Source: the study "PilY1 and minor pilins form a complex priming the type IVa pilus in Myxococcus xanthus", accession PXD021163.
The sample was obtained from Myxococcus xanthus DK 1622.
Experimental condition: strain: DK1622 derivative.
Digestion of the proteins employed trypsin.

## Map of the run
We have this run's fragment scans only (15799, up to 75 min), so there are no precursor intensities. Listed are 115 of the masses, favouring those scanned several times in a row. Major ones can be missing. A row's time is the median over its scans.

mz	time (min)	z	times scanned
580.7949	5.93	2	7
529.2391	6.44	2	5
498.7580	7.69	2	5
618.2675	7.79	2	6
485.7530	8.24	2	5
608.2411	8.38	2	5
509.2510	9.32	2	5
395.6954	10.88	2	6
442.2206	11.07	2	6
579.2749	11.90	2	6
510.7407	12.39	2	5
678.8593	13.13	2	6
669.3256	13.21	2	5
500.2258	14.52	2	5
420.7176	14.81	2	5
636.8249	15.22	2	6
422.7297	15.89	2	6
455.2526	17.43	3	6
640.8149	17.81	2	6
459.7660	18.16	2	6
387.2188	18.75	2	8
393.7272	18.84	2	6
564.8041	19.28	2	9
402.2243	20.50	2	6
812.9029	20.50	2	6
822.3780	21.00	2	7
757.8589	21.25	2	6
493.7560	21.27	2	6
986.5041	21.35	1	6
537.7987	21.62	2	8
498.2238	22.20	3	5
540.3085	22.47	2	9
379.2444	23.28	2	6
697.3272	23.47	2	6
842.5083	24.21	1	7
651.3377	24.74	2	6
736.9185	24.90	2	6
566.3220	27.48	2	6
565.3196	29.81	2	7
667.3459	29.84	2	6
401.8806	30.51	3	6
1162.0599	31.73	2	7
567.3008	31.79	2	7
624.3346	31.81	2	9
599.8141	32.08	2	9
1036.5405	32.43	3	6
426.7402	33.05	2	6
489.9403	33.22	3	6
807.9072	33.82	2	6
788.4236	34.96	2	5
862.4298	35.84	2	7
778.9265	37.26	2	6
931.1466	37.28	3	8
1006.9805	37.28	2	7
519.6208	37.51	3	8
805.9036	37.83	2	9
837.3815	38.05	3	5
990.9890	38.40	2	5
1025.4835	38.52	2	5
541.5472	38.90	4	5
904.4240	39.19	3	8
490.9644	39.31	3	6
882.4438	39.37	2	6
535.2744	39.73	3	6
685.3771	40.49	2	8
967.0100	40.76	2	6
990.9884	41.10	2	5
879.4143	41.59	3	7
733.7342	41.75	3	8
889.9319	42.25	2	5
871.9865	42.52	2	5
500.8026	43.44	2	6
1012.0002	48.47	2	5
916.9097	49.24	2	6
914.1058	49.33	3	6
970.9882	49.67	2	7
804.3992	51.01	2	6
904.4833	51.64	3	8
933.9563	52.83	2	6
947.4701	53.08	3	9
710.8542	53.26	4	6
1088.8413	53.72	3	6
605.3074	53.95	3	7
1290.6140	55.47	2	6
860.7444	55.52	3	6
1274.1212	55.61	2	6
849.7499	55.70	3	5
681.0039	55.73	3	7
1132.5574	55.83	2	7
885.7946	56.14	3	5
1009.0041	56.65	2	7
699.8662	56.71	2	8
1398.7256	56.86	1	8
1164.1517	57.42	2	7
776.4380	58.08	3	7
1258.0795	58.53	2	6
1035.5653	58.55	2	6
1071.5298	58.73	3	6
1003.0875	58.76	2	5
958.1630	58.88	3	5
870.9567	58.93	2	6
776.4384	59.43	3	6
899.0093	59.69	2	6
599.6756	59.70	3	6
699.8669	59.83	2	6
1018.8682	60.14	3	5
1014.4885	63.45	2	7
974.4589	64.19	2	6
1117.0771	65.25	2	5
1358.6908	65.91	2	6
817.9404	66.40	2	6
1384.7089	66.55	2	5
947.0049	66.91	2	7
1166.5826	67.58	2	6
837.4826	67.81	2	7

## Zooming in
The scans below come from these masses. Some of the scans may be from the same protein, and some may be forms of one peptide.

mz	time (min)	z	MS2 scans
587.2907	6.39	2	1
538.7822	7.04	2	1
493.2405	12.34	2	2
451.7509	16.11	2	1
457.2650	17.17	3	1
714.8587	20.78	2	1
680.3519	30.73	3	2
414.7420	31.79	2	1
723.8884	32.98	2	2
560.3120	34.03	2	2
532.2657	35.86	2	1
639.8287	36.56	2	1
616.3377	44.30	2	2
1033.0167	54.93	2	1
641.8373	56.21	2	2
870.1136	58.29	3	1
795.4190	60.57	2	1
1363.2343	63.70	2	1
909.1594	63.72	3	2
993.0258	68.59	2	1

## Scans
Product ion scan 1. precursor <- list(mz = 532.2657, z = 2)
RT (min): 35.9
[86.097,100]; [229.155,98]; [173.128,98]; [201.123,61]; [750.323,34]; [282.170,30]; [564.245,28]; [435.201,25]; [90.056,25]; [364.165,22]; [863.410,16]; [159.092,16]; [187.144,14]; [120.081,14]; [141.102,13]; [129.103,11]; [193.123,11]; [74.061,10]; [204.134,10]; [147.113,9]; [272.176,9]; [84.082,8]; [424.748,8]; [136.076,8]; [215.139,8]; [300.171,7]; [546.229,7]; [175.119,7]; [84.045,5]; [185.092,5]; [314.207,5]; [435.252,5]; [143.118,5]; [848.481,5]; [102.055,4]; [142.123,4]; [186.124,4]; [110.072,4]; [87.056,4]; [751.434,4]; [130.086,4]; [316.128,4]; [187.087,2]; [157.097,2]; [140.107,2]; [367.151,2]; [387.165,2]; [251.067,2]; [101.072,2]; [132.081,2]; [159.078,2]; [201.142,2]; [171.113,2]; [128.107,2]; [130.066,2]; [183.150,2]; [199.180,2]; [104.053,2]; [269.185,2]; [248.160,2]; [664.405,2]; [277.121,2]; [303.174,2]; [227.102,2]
Proposed sequence: SLLWEAC(+57.02)GK (0.99)
Protein: Arginine N-succinyltransferase (MXAN_6454, Q1CYE6)
Assignments: imm E-H2O = 84.05, imm K-NH3 = 84.08, imm L/I = 86.10, imm E = 102.06, y1-H2O = 129.10, y1-NH3 = 130.09, y1 = 147.11, imm W = 159.09, a2 = 173.13, y2-H2O = 186.12, b2 = 201.12, y2 = 204.13, internal LW-CO = 272.18, internal LW = 300.17, b3 = 314.21, internal WE = 316.13, y3 = 364.17, y6-NH3(2+) = 367.15, internal WEA = 387.17, y4 = 435.20, y5-H2O = 546.23, y5 = 564.25, y6 = 750.32, y7 = 863.41

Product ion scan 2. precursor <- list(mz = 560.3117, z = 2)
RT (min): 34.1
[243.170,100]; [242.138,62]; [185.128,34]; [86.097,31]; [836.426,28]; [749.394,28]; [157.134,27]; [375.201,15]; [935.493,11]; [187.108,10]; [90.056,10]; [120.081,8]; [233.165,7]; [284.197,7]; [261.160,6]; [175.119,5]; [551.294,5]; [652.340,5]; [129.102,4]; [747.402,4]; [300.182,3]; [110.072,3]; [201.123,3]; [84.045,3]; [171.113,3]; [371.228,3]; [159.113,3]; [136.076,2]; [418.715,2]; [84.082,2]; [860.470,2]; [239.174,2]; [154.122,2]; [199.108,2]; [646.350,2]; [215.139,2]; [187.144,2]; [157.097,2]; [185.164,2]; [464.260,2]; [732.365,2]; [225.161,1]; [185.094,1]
Proposed sequence: ALVSPTSFAAR (0.99)
Protein: Lipoprotein (MXAN_7220, Q1CW90)
Assignments: imm L/I = 86.10, imm F = 120.08, internal SP-CO = 157.10, a2 = 157.13, internal VS-CO = 159.11, internal PT-CO = 171.11, y1 = 175.12, internal SP = 185.09, b2 = 185.13, internal VS = 187.11, internal PT = 199.11, b3 = 284.20, b4 = 371.23, y7(2+) = 375.20, y8(2+) = 418.72, y4 = 464.26, y5 = 551.29, y6 = 652.34, y7-NH3 = 732.37, y7 = 749.39, y8 = 836.43, y9 = 935.49

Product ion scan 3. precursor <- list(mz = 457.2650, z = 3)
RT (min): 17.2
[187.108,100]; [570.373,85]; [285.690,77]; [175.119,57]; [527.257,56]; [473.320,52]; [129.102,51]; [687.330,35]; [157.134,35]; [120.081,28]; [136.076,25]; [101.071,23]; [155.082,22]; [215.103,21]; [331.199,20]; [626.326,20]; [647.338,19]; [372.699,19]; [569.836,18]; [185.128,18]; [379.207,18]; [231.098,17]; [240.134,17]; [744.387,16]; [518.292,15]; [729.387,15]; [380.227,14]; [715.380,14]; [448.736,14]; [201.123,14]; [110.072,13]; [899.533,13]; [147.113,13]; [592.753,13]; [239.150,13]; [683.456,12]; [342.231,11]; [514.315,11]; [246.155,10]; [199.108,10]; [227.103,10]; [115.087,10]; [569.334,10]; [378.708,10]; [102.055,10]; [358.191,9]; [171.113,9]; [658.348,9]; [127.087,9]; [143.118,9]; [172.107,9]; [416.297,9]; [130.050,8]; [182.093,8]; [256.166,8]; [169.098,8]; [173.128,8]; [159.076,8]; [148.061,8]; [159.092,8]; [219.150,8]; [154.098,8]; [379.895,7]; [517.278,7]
Proposed sequence: DVQKTDLPGLKR (0.99)
Protein: Arginine N-succinyltransferase (MXAN_6454, Q1CYE6)
Assignments: imm Q = 101.07, internal PG-CO = 127.09, internal GL-CO = 143.12, internal PG = 155.08, internal GL = 171.11, y1 = 175.12, a2 = 187.11, b2 = 215.10, y5(2+) = 285.69, y6(2+) = 342.23, y3 = 416.30, y4 = 473.32, y9(2+) = 514.32, y10-H2O(2+) = 569.33, y10-NH3(2+) = 569.84, y5 = 570.37, y6 = 683.46, b6 = 687.33, y8 = 899.53

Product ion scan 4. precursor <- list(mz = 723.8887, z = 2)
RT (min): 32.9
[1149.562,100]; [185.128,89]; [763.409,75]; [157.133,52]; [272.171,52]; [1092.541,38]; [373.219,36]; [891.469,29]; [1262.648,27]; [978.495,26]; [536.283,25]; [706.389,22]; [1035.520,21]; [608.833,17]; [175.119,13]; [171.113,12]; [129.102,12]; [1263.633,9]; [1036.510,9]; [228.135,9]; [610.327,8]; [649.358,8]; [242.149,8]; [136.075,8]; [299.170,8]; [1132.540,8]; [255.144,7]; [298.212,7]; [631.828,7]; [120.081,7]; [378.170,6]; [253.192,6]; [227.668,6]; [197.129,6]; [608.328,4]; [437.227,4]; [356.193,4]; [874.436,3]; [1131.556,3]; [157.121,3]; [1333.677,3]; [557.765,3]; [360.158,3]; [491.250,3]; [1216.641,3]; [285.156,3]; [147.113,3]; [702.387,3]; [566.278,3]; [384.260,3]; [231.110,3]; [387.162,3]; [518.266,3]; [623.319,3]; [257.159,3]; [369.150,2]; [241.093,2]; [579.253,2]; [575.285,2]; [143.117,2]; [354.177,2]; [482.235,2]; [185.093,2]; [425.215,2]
Proposed sequence: LALGGGSQGGLYTPR (0.50) / LALGGGSQGGIYTPR (0.50)
Leucine and isoleucine cannot be told apart here.
Protein: Lipoprotein (MXAN_7220, Q1CW90)
Assignments (best match): imm Y = 136.08, internal LG-CO = 143.12, a2 = 157.13, internal LG = 171.11, y1 = 175.12, b2 = 185.13, internal LGG = 228.14, internal ALG = 242.15, y2-NH3 = 255.14, y2 = 272.17, internal LGGG = 285.16, b3 = 298.21, internal ALGG = 299.17, y3-NH3 = 356.19, y3 = 373.22, y8-H2O(2+) = 437.23, y10(2+) = 518.27, y4 = 536.28, y12-H2O(2+) = 566.28, y12(2+) = 575.29, y13-NH3(2+) = 623.32, y13(2+) = 631.83, y6 = 706.39, y7 = 763.41, y8-NH3 = 874.44, y8 = 891.47, y9 = 978.50, y10 = 1035.52, y11 = 1092.54, y12-H2O = 1131.56, y12-NH3 = 1132.54, y12 = 1149.56, y13 = 1262.65, y14 = 1333.68

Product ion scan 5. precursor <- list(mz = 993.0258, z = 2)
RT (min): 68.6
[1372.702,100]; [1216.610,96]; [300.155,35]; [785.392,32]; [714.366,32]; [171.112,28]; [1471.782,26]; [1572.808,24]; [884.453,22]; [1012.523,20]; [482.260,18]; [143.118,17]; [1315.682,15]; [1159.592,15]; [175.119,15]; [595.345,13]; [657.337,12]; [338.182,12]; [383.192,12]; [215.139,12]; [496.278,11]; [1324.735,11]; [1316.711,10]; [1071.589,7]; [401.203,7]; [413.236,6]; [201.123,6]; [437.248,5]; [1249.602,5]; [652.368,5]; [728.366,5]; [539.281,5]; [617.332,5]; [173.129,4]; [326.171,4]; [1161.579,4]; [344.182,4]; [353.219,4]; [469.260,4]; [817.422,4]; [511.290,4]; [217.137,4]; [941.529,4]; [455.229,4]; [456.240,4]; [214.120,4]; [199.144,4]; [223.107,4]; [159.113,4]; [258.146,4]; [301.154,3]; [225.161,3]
Proposed sequence: GLELTVGVGFQVGAGYVYR (0.99)
Protein: Outer membrane protein beta-barrel domain-containing protein (MXAN_5491, Q1D139)
Assignments: a2 = 143.12, b2 = 171.11, internal TV-CO = 173.13, y1 = 175.12, internal TV = 201.12, internal GVG = 214.12, internal LT = 215.14, internal TVG = 258.15, b3 = 300.16, internal ELT-H2O = 326.17, y2 = 338.18, internal ELT = 344.18, b4 = 413.24, y3 = 437.25, b5-H2O = 496.28, b6-H2O = 595.35, b7-H2O = 652.37, y5 = 657.34, y6 = 728.37, y7 = 785.39, y8 = 884.45, y9 = 1012.52, y10 = 1159.59, y11 = 1216.61, y12 = 1315.68, y13 = 1372.70, y14 = 1471.78, y15 = 1572.81

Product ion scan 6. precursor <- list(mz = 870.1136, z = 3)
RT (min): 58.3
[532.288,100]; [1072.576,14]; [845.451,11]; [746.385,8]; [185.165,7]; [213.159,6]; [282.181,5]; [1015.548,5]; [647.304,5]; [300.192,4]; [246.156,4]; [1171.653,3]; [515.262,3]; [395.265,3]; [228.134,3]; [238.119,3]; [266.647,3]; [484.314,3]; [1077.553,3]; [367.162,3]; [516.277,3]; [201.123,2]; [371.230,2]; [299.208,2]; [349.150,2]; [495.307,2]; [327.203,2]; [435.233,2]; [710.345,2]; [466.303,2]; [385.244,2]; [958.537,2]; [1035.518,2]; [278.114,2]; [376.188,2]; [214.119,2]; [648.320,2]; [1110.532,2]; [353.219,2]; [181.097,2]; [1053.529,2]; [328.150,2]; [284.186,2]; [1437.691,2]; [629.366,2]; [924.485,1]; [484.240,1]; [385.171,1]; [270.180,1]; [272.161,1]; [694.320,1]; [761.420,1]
Proposed sequence: VLSIAYNYEGPTEVGGLVVDPPYR (0.99)
Protein: Arginine N-succinyltransferase (MXAN_6454, Q1CYE6)
Assignments: a2 = 185.17, internal LS = 201.12, b2 = 213.16, internal VGG = 214.12, internal GGL = 228.13, y4(2+) = 266.65, internal GLV = 270.18, internal SIA = 272.16, internal YN = 278.11, b3-H2O = 282.18, b3 = 300.19, internal VGGL = 327.20, internal PTE = 328.15, internal AYN = 349.15, internal EGPT = 385.17, internal LSIA = 385.24, b4-H2O = 395.27, y3 = 435.23, b5-H2O = 466.30, internal PTEVG = 484.24, b5 = 484.31, y4-NH3 = 515.26, y4 = 532.29, b6-H2O = 629.37, y6 = 746.39, b7 = 761.42, y7 = 845.45, b8 = 924.49, y8 = 958.54, y9 = 1015.55, b9-H2O = 1035.52, b9 = 1053.53, y10 = 1072.58, b10 = 1110.53, y11 = 1171.65, b13 = 1437.69

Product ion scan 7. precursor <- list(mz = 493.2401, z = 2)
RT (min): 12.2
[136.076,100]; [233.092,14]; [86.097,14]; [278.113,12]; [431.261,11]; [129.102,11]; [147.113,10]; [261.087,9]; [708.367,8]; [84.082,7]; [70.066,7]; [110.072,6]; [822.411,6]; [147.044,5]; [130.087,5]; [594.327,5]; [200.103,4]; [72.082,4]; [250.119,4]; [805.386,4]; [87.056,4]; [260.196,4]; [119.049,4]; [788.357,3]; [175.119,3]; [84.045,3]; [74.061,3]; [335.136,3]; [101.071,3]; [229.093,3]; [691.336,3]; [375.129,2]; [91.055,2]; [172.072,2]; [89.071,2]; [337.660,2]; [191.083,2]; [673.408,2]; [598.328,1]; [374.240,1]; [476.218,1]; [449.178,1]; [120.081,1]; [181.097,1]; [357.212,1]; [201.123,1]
Proposed sequence: YNNYGNLK (0.99)
Protein: Succinate dehydrogenase cytochrome b558 subunit (sdhC, Q1DDE1)
Assignments: imm K-NH3 = 84.08, imm L/I = 86.10, imm N = 87.06, y1-H2O = 129.10, y1-NH3 = 130.09, imm Y = 136.08, y1 = 147.11, internal GN = 172.07, internal NN = 229.09, a2 = 250.12, y2 = 260.20, b2-NH3 = 261.09, b2 = 278.11, internal NYG = 335.14, y3-NH3 = 357.21, y3 = 374.24, b3-NH3 = 375.13, y4 = 431.26, internal NNYG = 449.18, y5 = 594.33, y6-NH3 = 691.34, y6 = 708.37, y7-NH3 = 805.39, y7 = 822.41

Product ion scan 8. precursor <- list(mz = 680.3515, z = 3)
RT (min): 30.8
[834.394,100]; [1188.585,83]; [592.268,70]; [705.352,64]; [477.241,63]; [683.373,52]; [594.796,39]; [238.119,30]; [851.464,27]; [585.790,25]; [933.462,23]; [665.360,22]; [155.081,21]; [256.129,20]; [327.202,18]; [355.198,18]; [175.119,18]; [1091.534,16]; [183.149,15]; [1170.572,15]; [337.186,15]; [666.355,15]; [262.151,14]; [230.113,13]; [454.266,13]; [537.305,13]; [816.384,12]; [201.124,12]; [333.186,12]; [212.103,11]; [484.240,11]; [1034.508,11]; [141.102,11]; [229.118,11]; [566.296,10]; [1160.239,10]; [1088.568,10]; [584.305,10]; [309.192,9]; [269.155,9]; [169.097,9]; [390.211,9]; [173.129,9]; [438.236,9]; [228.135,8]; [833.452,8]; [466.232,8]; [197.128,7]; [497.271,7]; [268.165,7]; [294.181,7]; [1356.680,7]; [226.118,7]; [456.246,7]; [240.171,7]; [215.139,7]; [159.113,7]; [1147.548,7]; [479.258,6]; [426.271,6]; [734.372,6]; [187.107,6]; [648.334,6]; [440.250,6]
Proposed sequence: VSGPITQPAPGTVEIDSQSR (0.99)
Protein: Outer membrane protein beta-barrel domain-containing protein (MXAN_5491, Q1D139)
Assignments: internal GP = 155.08, a2 = 159.11, b2-H2O = 169.10, internal TV-CO = 173.13, y1 = 175.12, b2 = 187.11, internal IT-H2O = 197.13, internal TV = 201.12, internal TQ-H2O = 212.10, internal IT = 215.14, b3-H2O = 226.12, internal VE = 229.12, internal TQ = 230.11, internal PGT-H2O = 238.12, internal PGT = 256.13, y2 = 262.15, internal GPI = 268.17, internal SGPI = 355.20, y3 = 390.21, a5 = 426.27, internal PITQ = 440.25, b5 = 454.27, y4 = 477.24, internal PGTVE = 484.24, b6-H2O = 537.31, y11-H2O(2+) = 585.79, y5 = 592.27, y11(2+) = 594.80, b7-H2O = 665.36, b7 = 683.37, y6 = 705.35, y7-H2O = 816.38, b9-H2O = 833.45, y7 = 834.39, b9 = 851.46, y8 = 933.46, y9 = 1034.51, b12-H2O = 1088.57, y10 = 1091.53, y11-H2O = 1170.57, y11 = 1188.59, y13 = 1356.68

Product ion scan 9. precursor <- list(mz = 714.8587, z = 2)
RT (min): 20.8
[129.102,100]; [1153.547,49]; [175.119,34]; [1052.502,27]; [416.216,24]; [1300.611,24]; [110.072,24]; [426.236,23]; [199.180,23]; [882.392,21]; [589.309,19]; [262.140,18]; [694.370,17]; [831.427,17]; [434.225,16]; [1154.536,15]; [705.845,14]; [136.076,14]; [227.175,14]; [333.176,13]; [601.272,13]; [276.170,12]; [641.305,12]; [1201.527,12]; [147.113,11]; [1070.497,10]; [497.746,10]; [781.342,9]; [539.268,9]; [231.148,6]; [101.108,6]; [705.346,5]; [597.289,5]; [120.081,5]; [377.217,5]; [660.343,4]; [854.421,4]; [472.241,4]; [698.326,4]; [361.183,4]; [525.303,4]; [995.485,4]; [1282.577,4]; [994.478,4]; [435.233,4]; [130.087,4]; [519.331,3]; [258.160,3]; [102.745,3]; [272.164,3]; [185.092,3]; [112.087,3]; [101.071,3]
Proposed sequence: KFTGLTYQEADR (0.99)
Protein: Arginine N-succinyltransferase (MXAN_6454, Q1CYE6)
Assignments: imm Q = 101.07, a1 = 101.11, imm R-NH3 = 112.09, imm F = 120.08, imm Y = 136.08, y1 = 175.12, b2-H2O = 258.16, b2 = 276.17, y3 = 361.18, b3 = 377.22, prec-H2O(2+) = 705.85, y6 = 781.34, y7 = 882.39, y8 = 995.49, y9 = 1052.50, y10 = 1153.55, y11 = 1300.61

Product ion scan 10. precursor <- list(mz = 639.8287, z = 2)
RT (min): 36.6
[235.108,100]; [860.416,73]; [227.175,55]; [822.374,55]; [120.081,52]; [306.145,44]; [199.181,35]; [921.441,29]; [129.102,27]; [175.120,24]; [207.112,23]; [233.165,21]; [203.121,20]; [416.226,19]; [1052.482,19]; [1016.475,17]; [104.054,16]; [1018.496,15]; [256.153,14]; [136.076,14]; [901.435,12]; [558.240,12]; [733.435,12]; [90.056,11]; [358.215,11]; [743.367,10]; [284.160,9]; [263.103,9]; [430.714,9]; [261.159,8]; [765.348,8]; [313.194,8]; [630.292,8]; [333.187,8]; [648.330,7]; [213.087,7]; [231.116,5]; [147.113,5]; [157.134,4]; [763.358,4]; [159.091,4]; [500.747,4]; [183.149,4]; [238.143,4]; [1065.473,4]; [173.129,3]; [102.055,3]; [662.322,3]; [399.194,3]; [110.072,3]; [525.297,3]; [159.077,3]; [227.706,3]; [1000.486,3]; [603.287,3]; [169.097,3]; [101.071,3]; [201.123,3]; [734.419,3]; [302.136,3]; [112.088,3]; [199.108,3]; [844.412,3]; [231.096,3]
Proposed sequence: LLMVGGYEPGSR (0.99)
Protein: Glycosyl transferase, group 1 (MXAN_5333, Q1D1J0)
Assignments: imm E = 102.06, imm M = 104.05, imm R-NH3 = 112.09, imm Y = 136.08, y1 = 175.12, a2 = 199.18, b2 = 227.18, b3 = 358.22, y4-NH3 = 399.19, y4 = 416.23, y7 = 765.35, y8 = 822.37, y9 = 921.44, y10 = 1052.48
Further peaks fit a co-eluting peptide: SFALPDTVDASR [z=2] - b2 = 235.11, b3 = 306.15, y3 = 333.19, y6 = 648.33, y7 = 763.36

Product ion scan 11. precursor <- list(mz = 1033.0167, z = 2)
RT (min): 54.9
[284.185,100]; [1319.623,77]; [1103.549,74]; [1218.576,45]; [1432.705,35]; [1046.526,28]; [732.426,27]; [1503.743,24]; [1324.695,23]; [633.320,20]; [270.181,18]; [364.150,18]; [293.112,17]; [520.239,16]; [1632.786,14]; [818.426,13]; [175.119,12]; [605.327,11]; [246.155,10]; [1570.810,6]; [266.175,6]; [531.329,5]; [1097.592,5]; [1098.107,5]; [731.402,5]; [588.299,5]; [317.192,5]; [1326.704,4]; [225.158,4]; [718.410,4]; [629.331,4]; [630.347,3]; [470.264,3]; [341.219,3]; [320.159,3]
Proposed sequence: LGVYEALTDGPMSAETLAAR (0.99)
Protein: O-methyltransferase (MXAN_6628, Q1CXX7)
Assignments: y1 = 175.12, y2 = 246.16, b3 = 270.18, internal YE = 293.11, y3 = 317.19, internal GVY = 320.16, internal YEA = 364.15, y5 = 531.33, a6 = 605.33, b6 = 633.32, y7 = 731.40, y10 = 1046.53, y11 = 1103.55, y12 = 1218.58, y13 = 1319.62, y14 = 1432.71, y15 = 1503.74, y16 = 1632.79

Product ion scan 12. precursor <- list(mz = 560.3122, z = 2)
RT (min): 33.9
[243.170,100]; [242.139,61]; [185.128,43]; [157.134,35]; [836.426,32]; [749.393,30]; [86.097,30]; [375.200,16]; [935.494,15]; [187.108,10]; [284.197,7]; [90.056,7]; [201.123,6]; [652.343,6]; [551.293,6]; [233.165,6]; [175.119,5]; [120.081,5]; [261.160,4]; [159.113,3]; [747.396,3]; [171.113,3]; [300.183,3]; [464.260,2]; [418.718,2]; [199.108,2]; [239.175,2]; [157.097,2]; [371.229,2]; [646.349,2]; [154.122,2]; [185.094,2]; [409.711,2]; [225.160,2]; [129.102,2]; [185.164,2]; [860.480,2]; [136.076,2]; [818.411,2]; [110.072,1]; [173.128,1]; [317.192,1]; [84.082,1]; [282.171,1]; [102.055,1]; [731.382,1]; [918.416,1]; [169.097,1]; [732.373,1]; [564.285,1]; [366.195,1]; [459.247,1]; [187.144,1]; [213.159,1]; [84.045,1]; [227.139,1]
Same precursor as scan 2 and at about the same time. Recurring here: that scan's y4, y5, y6, y7, y7(2+), y8, y8(2+) and y9.
Proposed sequence: ALVSPTSFAAR (0.99)
Protein: Lipoprotein (MXAN_7220, Q1CW90)
Assignments: imm L/I = 86.10, imm F = 120.08, internal SP-CO = 157.10, a2 = 157.13, internal VS-CO = 159.11, internal VS-H2O = 169.10, internal PT-CO = 171.11, y1 = 175.12, internal SP = 185.09, b2 = 185.13, internal LV-CO = 185.16, internal VS = 187.11, internal PT = 199.11, internal LV = 213.16, b3 = 284.20, y3 = 317.19, y7-H2O(2+) = 366.20, b4 = 371.23, y7(2+) = 375.20, y8-H2O(2+) = 409.71, y8(2+) = 418.72, y9-H2O(2+) = 459.25, y4 = 464.26, y5 = 551.29, y6 = 652.34, y7-H2O = 731.38, y7-NH3 = 732.37, y7 = 749.39, y8-H2O = 818.41, y8 = 836.43, y9 = 935.49

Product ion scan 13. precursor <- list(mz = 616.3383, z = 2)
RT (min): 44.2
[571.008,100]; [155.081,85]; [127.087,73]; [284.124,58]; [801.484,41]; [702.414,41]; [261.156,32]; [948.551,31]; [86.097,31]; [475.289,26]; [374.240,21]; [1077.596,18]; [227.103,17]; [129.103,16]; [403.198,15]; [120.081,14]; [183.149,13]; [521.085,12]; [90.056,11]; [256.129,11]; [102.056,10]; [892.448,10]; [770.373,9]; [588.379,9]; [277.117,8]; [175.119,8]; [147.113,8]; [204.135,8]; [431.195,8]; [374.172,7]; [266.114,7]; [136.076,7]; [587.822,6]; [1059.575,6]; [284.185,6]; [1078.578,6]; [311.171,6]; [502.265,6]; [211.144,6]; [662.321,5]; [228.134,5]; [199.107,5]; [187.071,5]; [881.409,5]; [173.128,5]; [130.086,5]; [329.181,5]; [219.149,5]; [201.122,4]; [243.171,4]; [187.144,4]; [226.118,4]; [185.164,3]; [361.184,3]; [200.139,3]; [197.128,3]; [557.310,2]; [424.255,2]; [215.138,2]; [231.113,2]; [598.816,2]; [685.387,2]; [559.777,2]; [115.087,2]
Proposed sequence: GPEFVNLTLGGK (0.50) / GPEFVNLTIGGK (0.50)
Leucine and isoleucine cannot be told apart here.
Protein: Outer membrane protein beta-barrel domain-containing protein (MXAN_5491, Q1D139)
Assignments (best match): imm L/I = 86.10, imm E = 102.06, imm F = 120.08, a2 = 127.09, y1-H2O = 129.10, y1-NH3 = 130.09, y1 = 147.11, b2 = 155.08, internal LT-CO = 187.14, internal LT-H2O = 197.13, internal PE-CO = 199.11, internal NL-CO = 200.14, y2 = 204.14, internal LT = 215.14, internal PE = 227.10, internal NL = 228.13, a3 = 256.13, y3 = 261.16, b3-H2O = 266.11, internal EF = 277.12, b3 = 284.12, internal NLT-H2O = 311.17, internal NLT = 329.18, internal FVN = 361.18, internal PEF = 374.17, y4 = 374.24, a4 = 403.20, b4 = 431.20, y5 = 475.29, y11(2+) = 587.82, y7-NH3 = 685.39, y7 = 702.41, y8 = 801.48, y9 = 948.55, y10-H2O = 1059.58, y10 = 1077.60

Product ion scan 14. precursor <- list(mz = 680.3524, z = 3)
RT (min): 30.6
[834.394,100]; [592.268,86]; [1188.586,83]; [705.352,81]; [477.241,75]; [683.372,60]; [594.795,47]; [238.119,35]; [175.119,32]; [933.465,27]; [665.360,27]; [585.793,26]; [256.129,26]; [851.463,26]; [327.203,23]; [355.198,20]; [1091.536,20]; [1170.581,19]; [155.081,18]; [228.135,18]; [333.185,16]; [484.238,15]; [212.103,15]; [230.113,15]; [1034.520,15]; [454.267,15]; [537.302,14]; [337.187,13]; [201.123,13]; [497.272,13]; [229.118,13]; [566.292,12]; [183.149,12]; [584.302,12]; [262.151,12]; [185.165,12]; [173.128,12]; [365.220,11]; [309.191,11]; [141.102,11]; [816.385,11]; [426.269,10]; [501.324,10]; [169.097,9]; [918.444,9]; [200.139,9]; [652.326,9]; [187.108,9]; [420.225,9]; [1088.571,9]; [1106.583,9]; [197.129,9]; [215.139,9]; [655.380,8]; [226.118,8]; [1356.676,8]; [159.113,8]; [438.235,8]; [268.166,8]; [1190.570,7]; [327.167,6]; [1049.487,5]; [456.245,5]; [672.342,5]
The same precursor as scan 8 and at about the same time. Recurring here: scan 8's y6, y7, y8, y9, y10, y11, y11(2+) and y13.
Proposed sequence: VSGPITQPAPGTVEIDSQSR (0.99)
Protein: Outer membrane protein beta-barrel domain-containing protein (MXAN_5491, Q1D139)
Assignments: internal GP = 155.08, a2 = 159.11, b2-H2O = 169.10, internal TV-CO = 173.13, y1 = 175.12, b2 = 187.11, internal IT-H2O = 197.13, internal TV = 201.12, internal TQ-H2O = 212.10, internal IT = 215.14, b3-H2O = 226.12, internal VE = 229.12, internal TQ = 230.11, internal PGT-H2O = 238.12, internal PGT = 256.13, y2 = 262.15, internal GPI = 268.17, internal TQP = 327.17, internal SGPI = 355.20, a5 = 426.27, b5 = 454.27, y4 = 477.24, internal PGTVE = 484.24, b6-H2O = 537.30, y11-H2O(2+) = 585.79, y5 = 592.27, y11(2+) = 594.80, a7 = 655.38, b7-H2O = 665.36, b7 = 683.37, y6 = 705.35, y7-H2O = 816.39, y7 = 834.39, b9 = 851.46, y8 = 933.47, y9 = 1034.52, b12-H2O = 1088.57, y10 = 1091.54, b12 = 1106.58, y11-H2O = 1170.58, y11 = 1188.59, y13 = 1356.68

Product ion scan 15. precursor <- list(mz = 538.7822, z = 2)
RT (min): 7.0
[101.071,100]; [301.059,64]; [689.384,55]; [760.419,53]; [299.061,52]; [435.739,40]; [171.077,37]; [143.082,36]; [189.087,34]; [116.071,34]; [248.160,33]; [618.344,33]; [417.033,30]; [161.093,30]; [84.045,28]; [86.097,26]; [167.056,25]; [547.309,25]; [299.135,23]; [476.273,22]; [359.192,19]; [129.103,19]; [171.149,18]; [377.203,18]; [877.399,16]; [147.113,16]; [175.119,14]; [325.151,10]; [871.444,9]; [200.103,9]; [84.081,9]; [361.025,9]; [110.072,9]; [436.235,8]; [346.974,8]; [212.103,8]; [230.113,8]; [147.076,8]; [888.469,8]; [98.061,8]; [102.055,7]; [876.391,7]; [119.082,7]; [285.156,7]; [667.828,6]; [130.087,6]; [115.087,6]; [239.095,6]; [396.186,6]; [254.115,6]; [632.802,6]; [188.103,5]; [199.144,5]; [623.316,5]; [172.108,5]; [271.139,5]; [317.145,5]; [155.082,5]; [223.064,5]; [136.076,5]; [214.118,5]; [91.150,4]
Proposed sequence: STQAAAAVETK (0.99)
Protein: Succinate dehydrogenase cytochrome b558 subunit (sdhC, Q1DDE1)
Assignments: imm E-H2O = 84.05, imm K-NH3 = 84.08, imm Q = 101.07, imm E = 102.06, internal AA-CO = 115.09, y1-H2O = 129.10, y1-NH3 = 130.09, internal AA = 143.08, y1 = 147.11, a2 = 161.09, b2-H2O = 171.08, internal QA-CO = 172.11, b2 = 189.09, internal QA = 200.10, internal TQ-H2O = 212.10, internal AAA = 214.12, internal TQ = 230.11, y2 = 248.16, internal QAA = 271.14, internal AAAA = 285.16, b3-H2O = 299.14, b3 = 317.15, y3-H2O = 359.19, y3 = 377.20, y9-H2O(2+) = 435.74, y9-NH3(2+) = 436.24, y4 = 476.27, y5 = 547.31, y6 = 618.34, y7 = 689.38, y8 = 760.42, y9-NH3 = 871.44, y9 = 888.47

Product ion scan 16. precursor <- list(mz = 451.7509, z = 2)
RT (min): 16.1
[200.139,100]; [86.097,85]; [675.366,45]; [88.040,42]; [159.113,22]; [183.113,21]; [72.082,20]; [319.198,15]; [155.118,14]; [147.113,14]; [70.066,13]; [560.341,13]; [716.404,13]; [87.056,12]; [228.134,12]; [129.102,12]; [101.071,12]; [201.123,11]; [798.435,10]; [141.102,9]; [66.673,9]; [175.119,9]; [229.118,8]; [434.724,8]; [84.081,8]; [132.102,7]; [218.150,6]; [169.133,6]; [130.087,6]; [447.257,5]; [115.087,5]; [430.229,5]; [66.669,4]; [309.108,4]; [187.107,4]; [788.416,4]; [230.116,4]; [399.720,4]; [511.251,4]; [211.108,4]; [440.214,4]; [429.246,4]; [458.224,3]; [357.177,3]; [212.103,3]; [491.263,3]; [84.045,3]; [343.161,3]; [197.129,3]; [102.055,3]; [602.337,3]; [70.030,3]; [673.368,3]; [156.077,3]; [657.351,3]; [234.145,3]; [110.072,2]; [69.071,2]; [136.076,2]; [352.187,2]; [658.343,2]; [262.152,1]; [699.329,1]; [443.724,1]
Proposed sequence: NIDLQTAK (0.99)
Protein: PilN (pilN, Q306N5)
Assignments: imm Q-NH3 = 84.05, imm K-NH3 = 84.08, imm L/I = 86.10, a1 = 87.06, imm D = 88.04, imm Q = 101.07, y1-H2O = 129.10, y1-NH3 = 130.09, y1 = 147.11, a2 = 200.14, y2-NH3 = 201.12, b2-NH3 = 211.11, internal QT-H2O = 212.10, y2 = 218.15, b2 = 228.13, internal ID = 229.12, internal QT = 230.12, y3 = 319.20, b3 = 343.16, internal DLQ = 357.18, y4-H2O = 429.25, y4-NH3 = 430.23, y4 = 447.26, internal DLQT = 458.22, y5 = 560.34, y6-H2O = 657.35, y6-NH3 = 658.34, y6 = 675.37

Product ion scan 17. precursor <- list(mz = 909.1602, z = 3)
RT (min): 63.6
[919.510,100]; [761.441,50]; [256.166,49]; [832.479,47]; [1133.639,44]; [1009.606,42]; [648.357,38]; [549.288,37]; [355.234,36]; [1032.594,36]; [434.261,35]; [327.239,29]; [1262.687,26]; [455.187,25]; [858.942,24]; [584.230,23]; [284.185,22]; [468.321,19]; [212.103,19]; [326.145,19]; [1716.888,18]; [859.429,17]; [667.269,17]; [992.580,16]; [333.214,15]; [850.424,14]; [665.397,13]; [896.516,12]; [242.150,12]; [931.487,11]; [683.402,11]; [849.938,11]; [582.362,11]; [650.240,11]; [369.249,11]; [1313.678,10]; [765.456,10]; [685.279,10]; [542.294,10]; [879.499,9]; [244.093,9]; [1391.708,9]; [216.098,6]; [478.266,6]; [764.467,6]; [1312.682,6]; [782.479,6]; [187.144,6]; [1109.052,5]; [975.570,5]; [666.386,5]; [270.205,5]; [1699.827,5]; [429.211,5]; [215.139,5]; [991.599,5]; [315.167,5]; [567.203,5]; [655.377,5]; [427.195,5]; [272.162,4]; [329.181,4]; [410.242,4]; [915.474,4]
Proposed sequence: LAAVLNTVNLPNNEETLSAIVDTSVK (0.99)
Protein: Arginine N-succinyltransferase (MXAN_6454, Q1CYE6)
Assignments: internal TL-CO = 187.14, internal PN = 212.10, internal TL = 215.14, internal NT = 216.10, internal AAV = 242.15, internal NE = 244.09, b3 = 256.17, internal LSA = 272.16, internal NTV = 315.17, internal PNN = 326.15, a4 = 327.24, internal LNT = 329.18, y3 = 333.21, b4 = 355.23, internal NTVN = 429.21, y4 = 434.26, internal PNNE = 455.19, b5 = 468.32, y5 = 549.29, b6 = 582.36, internal PNNEE = 584.23, y6 = 648.36, b7-H2O = 665.40, b7-NH3 = 666.39, b7 = 683.40, internal PNNEET = 685.28, y7 = 761.44, b8-H2O = 764.47, b8-NH3 = 765.46, b8 = 782.48, y8 = 832.48, y16-H2O(2+) = 849.94, y16-NH3(2+) = 850.42, y16(2+) = 858.94, b9-NH3 = 879.50, b9 = 896.52, y17(2+) = 915.47, y9 = 919.51, b10-H2O = 991.60, b10-NH3 = 992.58, b10 = 1009.61, y10 = 1032.59, y11 = 1133.64, y12 = 1262.69, y16-NH3 = 1699.83

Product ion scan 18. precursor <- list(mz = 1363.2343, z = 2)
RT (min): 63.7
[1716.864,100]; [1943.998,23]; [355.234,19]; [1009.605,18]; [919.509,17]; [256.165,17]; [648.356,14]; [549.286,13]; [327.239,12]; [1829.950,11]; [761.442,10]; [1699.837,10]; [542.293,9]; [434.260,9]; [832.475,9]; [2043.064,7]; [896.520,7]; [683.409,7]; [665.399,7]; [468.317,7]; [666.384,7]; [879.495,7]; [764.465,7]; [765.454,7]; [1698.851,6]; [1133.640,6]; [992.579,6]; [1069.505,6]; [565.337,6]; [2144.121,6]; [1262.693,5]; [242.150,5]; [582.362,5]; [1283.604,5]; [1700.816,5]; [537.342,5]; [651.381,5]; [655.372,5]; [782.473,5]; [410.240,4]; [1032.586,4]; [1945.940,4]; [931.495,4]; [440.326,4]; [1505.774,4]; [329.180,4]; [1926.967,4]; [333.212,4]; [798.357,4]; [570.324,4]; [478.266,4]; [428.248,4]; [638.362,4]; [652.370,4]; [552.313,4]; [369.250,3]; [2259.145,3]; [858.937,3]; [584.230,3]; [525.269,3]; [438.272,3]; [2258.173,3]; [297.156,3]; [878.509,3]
Same neutral mass as scan 17, in a different charge state and at about the same time. Shared peaks include that scan's y6, y7, y8, y9, y10, y11, y12 and y16(2+).
Proposed sequence: LAAVLNTVNLPNNEETLSAIVDTSVK (0.99)
Protein: Arginine N-succinyltransferase (MXAN_6454, Q1CYE6)
Assignments: internal AAV = 242.15, b3 = 256.17, a4 = 327.24, internal LNT = 329.18, y3 = 333.21, b4 = 355.23, internal VLNT = 428.25, y4 = 434.26, a5 = 440.33, b5 = 468.32, y5 = 549.29, b6-NH3 = 565.34, b6 = 582.36, internal PNNEE = 584.23, y6 = 648.36, b7-H2O = 665.40, b7-NH3 = 666.38, b7 = 683.41, y7 = 761.44, b8-H2O = 764.47, b8-NH3 = 765.45, b8 = 782.47, y8 = 832.48, y16(2+) = 858.94, b9-H2O = 878.51, b9-NH3 = 879.50, b9 = 896.52, y9 = 919.51, b10-NH3 = 992.58, b10 = 1009.61, y10 = 1032.59, y11 = 1133.64, y12 = 1262.69, y14 = 1505.77, y16-H2O = 1698.85, y16-NH3 = 1699.84, y16 = 1716.86, y17 = 1829.95, y18-NH3 = 1926.97, y18 = 1944.00, y19 = 2043.06, y20 = 2144.12, y21 = 2258.17

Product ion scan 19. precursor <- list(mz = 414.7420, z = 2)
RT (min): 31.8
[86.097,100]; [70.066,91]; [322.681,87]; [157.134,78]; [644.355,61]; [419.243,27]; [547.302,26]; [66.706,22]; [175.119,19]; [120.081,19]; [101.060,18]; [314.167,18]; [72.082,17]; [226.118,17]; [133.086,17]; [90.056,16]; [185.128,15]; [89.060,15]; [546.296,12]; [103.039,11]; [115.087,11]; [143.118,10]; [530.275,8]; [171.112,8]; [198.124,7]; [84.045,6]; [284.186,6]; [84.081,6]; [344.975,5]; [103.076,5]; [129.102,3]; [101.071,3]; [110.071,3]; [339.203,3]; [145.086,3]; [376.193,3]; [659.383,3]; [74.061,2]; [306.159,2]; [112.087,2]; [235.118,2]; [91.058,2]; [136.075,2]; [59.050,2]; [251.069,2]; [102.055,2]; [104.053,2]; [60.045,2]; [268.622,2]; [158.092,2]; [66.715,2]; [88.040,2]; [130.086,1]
Proposed sequence: ALPQLMR (0.99)
Protein: Lipoprotein (MXAN_7220, Q1CW90)
Assignments: imm P = 70.07, imm Q-NH3 = 84.05, imm L/I = 86.10, imm Q = 101.07, imm M = 104.05, imm R-NH3 = 112.09, a2 = 157.13, y1-NH3 = 158.09, y1 = 175.12, b2 = 185.13, internal PQ-CO = 198.12, internal PQ = 226.12, y2 = 306.16, y5-NH3(2+) = 314.17, y5(2+) = 322.68, internal LPQ = 339.20, y3 = 419.24, y4-NH3 = 530.28, y4 = 547.30, y5 = 644.36

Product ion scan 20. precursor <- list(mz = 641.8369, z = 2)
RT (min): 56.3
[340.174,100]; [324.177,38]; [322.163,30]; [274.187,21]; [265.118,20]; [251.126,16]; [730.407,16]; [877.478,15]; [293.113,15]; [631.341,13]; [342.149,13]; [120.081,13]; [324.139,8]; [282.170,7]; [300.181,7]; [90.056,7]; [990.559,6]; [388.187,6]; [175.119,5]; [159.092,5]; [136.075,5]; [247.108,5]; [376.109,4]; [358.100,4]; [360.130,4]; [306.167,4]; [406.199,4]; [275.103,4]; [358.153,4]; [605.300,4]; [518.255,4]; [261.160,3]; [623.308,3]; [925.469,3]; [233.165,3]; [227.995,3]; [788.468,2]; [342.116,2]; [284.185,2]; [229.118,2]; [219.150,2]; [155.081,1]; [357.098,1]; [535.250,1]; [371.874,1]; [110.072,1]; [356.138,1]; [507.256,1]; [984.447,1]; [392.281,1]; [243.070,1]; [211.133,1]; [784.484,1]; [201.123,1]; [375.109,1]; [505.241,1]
Proposed sequence: EYLFVLEDVR (0.99)
Protein: Arginine N-succinyltransferase (MXAN_6454, Q1CYE6)
Assignments: imm F = 120.08, imm Y = 136.08, y1 = 175.12, a2 = 265.12, y2 = 274.19, b2-H2O = 275.10, b2 = 293.11, b3-H2O = 388.19, b3 = 406.20, y4 = 518.26, b4-H2O = 535.25, y5 = 631.34, y6 = 730.41, y7 = 877.48, y8 = 990.56

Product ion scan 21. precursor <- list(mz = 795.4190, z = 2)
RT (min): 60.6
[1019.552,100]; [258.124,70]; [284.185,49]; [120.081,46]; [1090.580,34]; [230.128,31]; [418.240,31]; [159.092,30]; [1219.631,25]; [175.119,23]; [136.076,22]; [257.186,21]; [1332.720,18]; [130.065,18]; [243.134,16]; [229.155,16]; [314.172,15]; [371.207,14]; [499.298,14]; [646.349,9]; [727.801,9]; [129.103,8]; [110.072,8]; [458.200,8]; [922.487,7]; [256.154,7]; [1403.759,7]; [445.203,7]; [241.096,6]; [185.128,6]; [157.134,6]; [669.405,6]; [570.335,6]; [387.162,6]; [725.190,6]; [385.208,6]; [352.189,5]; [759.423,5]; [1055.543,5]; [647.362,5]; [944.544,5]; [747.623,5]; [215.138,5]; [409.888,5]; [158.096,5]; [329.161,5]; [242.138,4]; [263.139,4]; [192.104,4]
Proposed sequence: WAIEAPYLLDAATR (0.99)
Protein: Short-chain fatty acid transporter (MXAN_0704, Q1DEF1)
Assignments: imm Y = 136.08, internal AI-CO = 157.13, imm W = 159.09, y1 = 175.12, internal AI = 185.13, internal IE-CO = 215.14, a2 = 230.13, internal IE = 243.13, b2 = 258.12, internal AIE = 314.17, b3 = 371.21, internal AIEA = 385.21, y4 = 418.24, y6 = 646.35, y7 = 759.42, y8 = 922.49, y9 = 1019.55, y10 = 1090.58, y11 = 1219.63, y12 = 1332.72, y13 = 1403.76

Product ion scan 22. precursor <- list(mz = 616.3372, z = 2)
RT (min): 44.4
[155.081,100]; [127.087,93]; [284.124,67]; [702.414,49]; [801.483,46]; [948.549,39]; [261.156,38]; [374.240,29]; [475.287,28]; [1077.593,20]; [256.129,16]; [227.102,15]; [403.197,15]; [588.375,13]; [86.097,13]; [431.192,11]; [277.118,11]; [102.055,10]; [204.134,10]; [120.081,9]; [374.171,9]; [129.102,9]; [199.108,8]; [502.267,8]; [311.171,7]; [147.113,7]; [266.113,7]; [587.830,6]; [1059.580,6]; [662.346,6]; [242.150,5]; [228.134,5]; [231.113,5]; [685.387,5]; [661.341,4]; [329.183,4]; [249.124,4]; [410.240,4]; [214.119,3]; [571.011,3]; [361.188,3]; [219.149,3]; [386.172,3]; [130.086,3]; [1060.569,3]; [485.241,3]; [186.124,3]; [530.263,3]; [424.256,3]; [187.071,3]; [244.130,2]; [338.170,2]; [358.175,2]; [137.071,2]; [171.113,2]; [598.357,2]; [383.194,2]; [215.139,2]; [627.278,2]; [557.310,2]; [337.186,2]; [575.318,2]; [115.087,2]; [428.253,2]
Proposed sequence: GPEFVNLTLGGK (0.50) / GPEFVNLTIGGK (0.50)
Leucine and isoleucine cannot be told apart here.
Protein: Outer membrane protein beta-barrel domain-containing protein (MXAN_5491, Q1D139)
Assignments (best match): imm L/I = 86.10, imm E = 102.06, imm F = 120.08, a2 = 127.09, y1-H2O = 129.10, y1-NH3 = 130.09, b2-H2O = 137.07, y1 = 147.11, b2 = 155.08, internal LG = 171.11, y2-H2O = 186.12, internal PE-CO = 199.11, y2 = 204.13, internal VN = 214.12, internal LT = 215.14, internal PE = 227.10, internal NL = 228.13, y3-NH3 = 244.13, internal EF-CO = 249.12, a3 = 256.13, y3 = 261.16, b3-H2O = 266.11, internal EF = 277.12, b3 = 284.12, internal NLT-H2O = 311.17, internal NLT = 329.18, internal FVN = 361.19, internal PEF = 374.17, y4 = 374.24, a4 = 403.20, internal VNLT = 428.25, b4 = 431.19, y5 = 475.29, a5 = 502.27, b5 = 530.26, y11(2+) = 587.83, y6 = 588.38, b6-NH3 = 627.28, y7-NH3 = 685.39, y7 = 702.41, y8 = 801.48, y9 = 948.55, y10-H2O = 1059.58, y10-NH3 = 1060.57, y10 = 1077.59

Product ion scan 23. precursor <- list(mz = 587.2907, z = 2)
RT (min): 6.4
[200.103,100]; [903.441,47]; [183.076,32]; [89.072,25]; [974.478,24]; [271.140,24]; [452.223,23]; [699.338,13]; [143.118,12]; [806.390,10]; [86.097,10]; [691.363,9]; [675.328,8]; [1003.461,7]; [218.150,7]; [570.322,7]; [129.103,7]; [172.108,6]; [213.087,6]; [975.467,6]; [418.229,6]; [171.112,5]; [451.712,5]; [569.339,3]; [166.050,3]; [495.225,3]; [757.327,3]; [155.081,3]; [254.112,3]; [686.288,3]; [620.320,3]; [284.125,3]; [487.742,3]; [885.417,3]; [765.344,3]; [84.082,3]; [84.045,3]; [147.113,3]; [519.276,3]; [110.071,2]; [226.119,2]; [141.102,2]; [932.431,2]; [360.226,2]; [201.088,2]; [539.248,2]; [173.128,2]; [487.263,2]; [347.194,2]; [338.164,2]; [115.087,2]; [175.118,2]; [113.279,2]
Proposed sequence: AQAPDATTAEAK (0.99)
Protein: Lipoprotein (MXAN_7220, Q1CW90)
Assignments: imm E-H2O = 84.05, imm K-NH3 = 84.08, y1-H2O = 129.10, y1 = 147.11, a2 = 172.11, b2-NH3 = 183.08, b2 = 200.10, internal AE = 201.09, internal PD = 213.09, y2 = 218.15, b3-NH3 = 254.11, b3 = 271.14, internal APD = 284.13, y3 = 347.19, y4 = 418.23, y9(2+) = 452.22, y10(2+) = 487.74, y5 = 519.28, y6 = 620.32, y7 = 691.36, y8 = 806.39, y9 = 903.44, y10 = 974.48

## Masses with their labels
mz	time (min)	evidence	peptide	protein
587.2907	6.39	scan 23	AQAPDATTAEAK	Lipoprotein (Q1CW90)
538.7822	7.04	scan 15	STQAAAAVETK	sdhC
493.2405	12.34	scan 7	YNNYGNLK	sdhC
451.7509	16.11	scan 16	NIDLQTAK	pilN
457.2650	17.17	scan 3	DVQKTDLPGLKR	Arginine N-succinyltransferase (Q1CYE6)
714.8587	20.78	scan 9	KFTGLTYQEADR	Arginine N-succinyltransferase (Q1CYE6)
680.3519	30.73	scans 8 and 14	VSGPITQPAPGTVEIDSQSR	Outer membrane protein beta-barrel domain-containing protein (Q1D139)
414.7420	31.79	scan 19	ALPQLMR	Lipoprotein (Q1CW90)
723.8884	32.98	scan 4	LALGGGSQGGLYTPR (I or L uncertain)	Lipoprotein (Q1CW90)
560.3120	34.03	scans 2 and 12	ALVSPTSFAAR	Lipoprotein (Q1CW90)
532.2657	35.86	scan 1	SLLWEAC(+57.02)GK	Arginine N-succinyltransferase (Q1CYE6)
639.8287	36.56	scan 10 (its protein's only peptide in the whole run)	LLMVGGYEPGSR	Glycosyl transferase, group 1 (Q1D1J0) (rests on one peptide)
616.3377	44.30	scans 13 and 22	GPEFVNLTLGGK (I or L uncertain)	Outer membrane protein beta-barrel domain-containing protein (Q1D139)
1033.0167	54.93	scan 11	LGVYEALTDGPMSAETLAAR	O-methyltransferase (Q1CXX7)
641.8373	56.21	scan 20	EYLFVLEDVR	Arginine N-succinyltransferase (Q1CYE6)
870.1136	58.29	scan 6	VLSIAYNYEGPTEVGGLVVDPPYR	Arginine N-succinyltransferase (Q1CYE6)
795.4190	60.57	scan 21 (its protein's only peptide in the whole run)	WAIEAPYLLDAATR	Short-chain fatty acid transporter (Q1DEF1) (rests on one peptide)
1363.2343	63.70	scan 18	LAAVLNTVNLPNNEETLSAIVDTSVK	Arginine N-succinyltransferase (Q1CYE6)
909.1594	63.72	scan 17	LAAVLNTVNLPNNEETLSAIVDTSVK	Arginine N-succinyltransferase (Q1CYE6)
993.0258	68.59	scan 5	GLELTVGVGFQVGAGYVYR	Outer membrane protein beta-barrel domain-containing protein (Q1D139)

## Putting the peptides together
- Scans 1, 3, 6, 9, 17, 18 and 20: 6 peptides of Arginine N-succinyltransferase (MXAN_6454, Q1CYE6). These scans cover residues 6-43, 56-65, 109-132 and 175-195 of its 341 residues.
- Scans 2, 4, 12, 19 and 23: 4 peptides of Lipoprotein (MXAN_7220, Q1CW90). These scans cover residues 24-35, 64-70, 92-102 and 121-135 of its 468 residues.
- Scans 5, 8, 13, 14 and 22: 3 peptides of Outer membrane protein beta-barrel domain-containing protein (MXAN_5491, Q1D139). These scans cover residues 39-57 and 157-188 of its 251 residues.
- Scans 7 and 15: 2 peptides of Succinate dehydrogenase cytochrome b558 subunit (sdhC, Q1DDE1). These scans cover residues 2-12 and 95-102 of its 226 residues.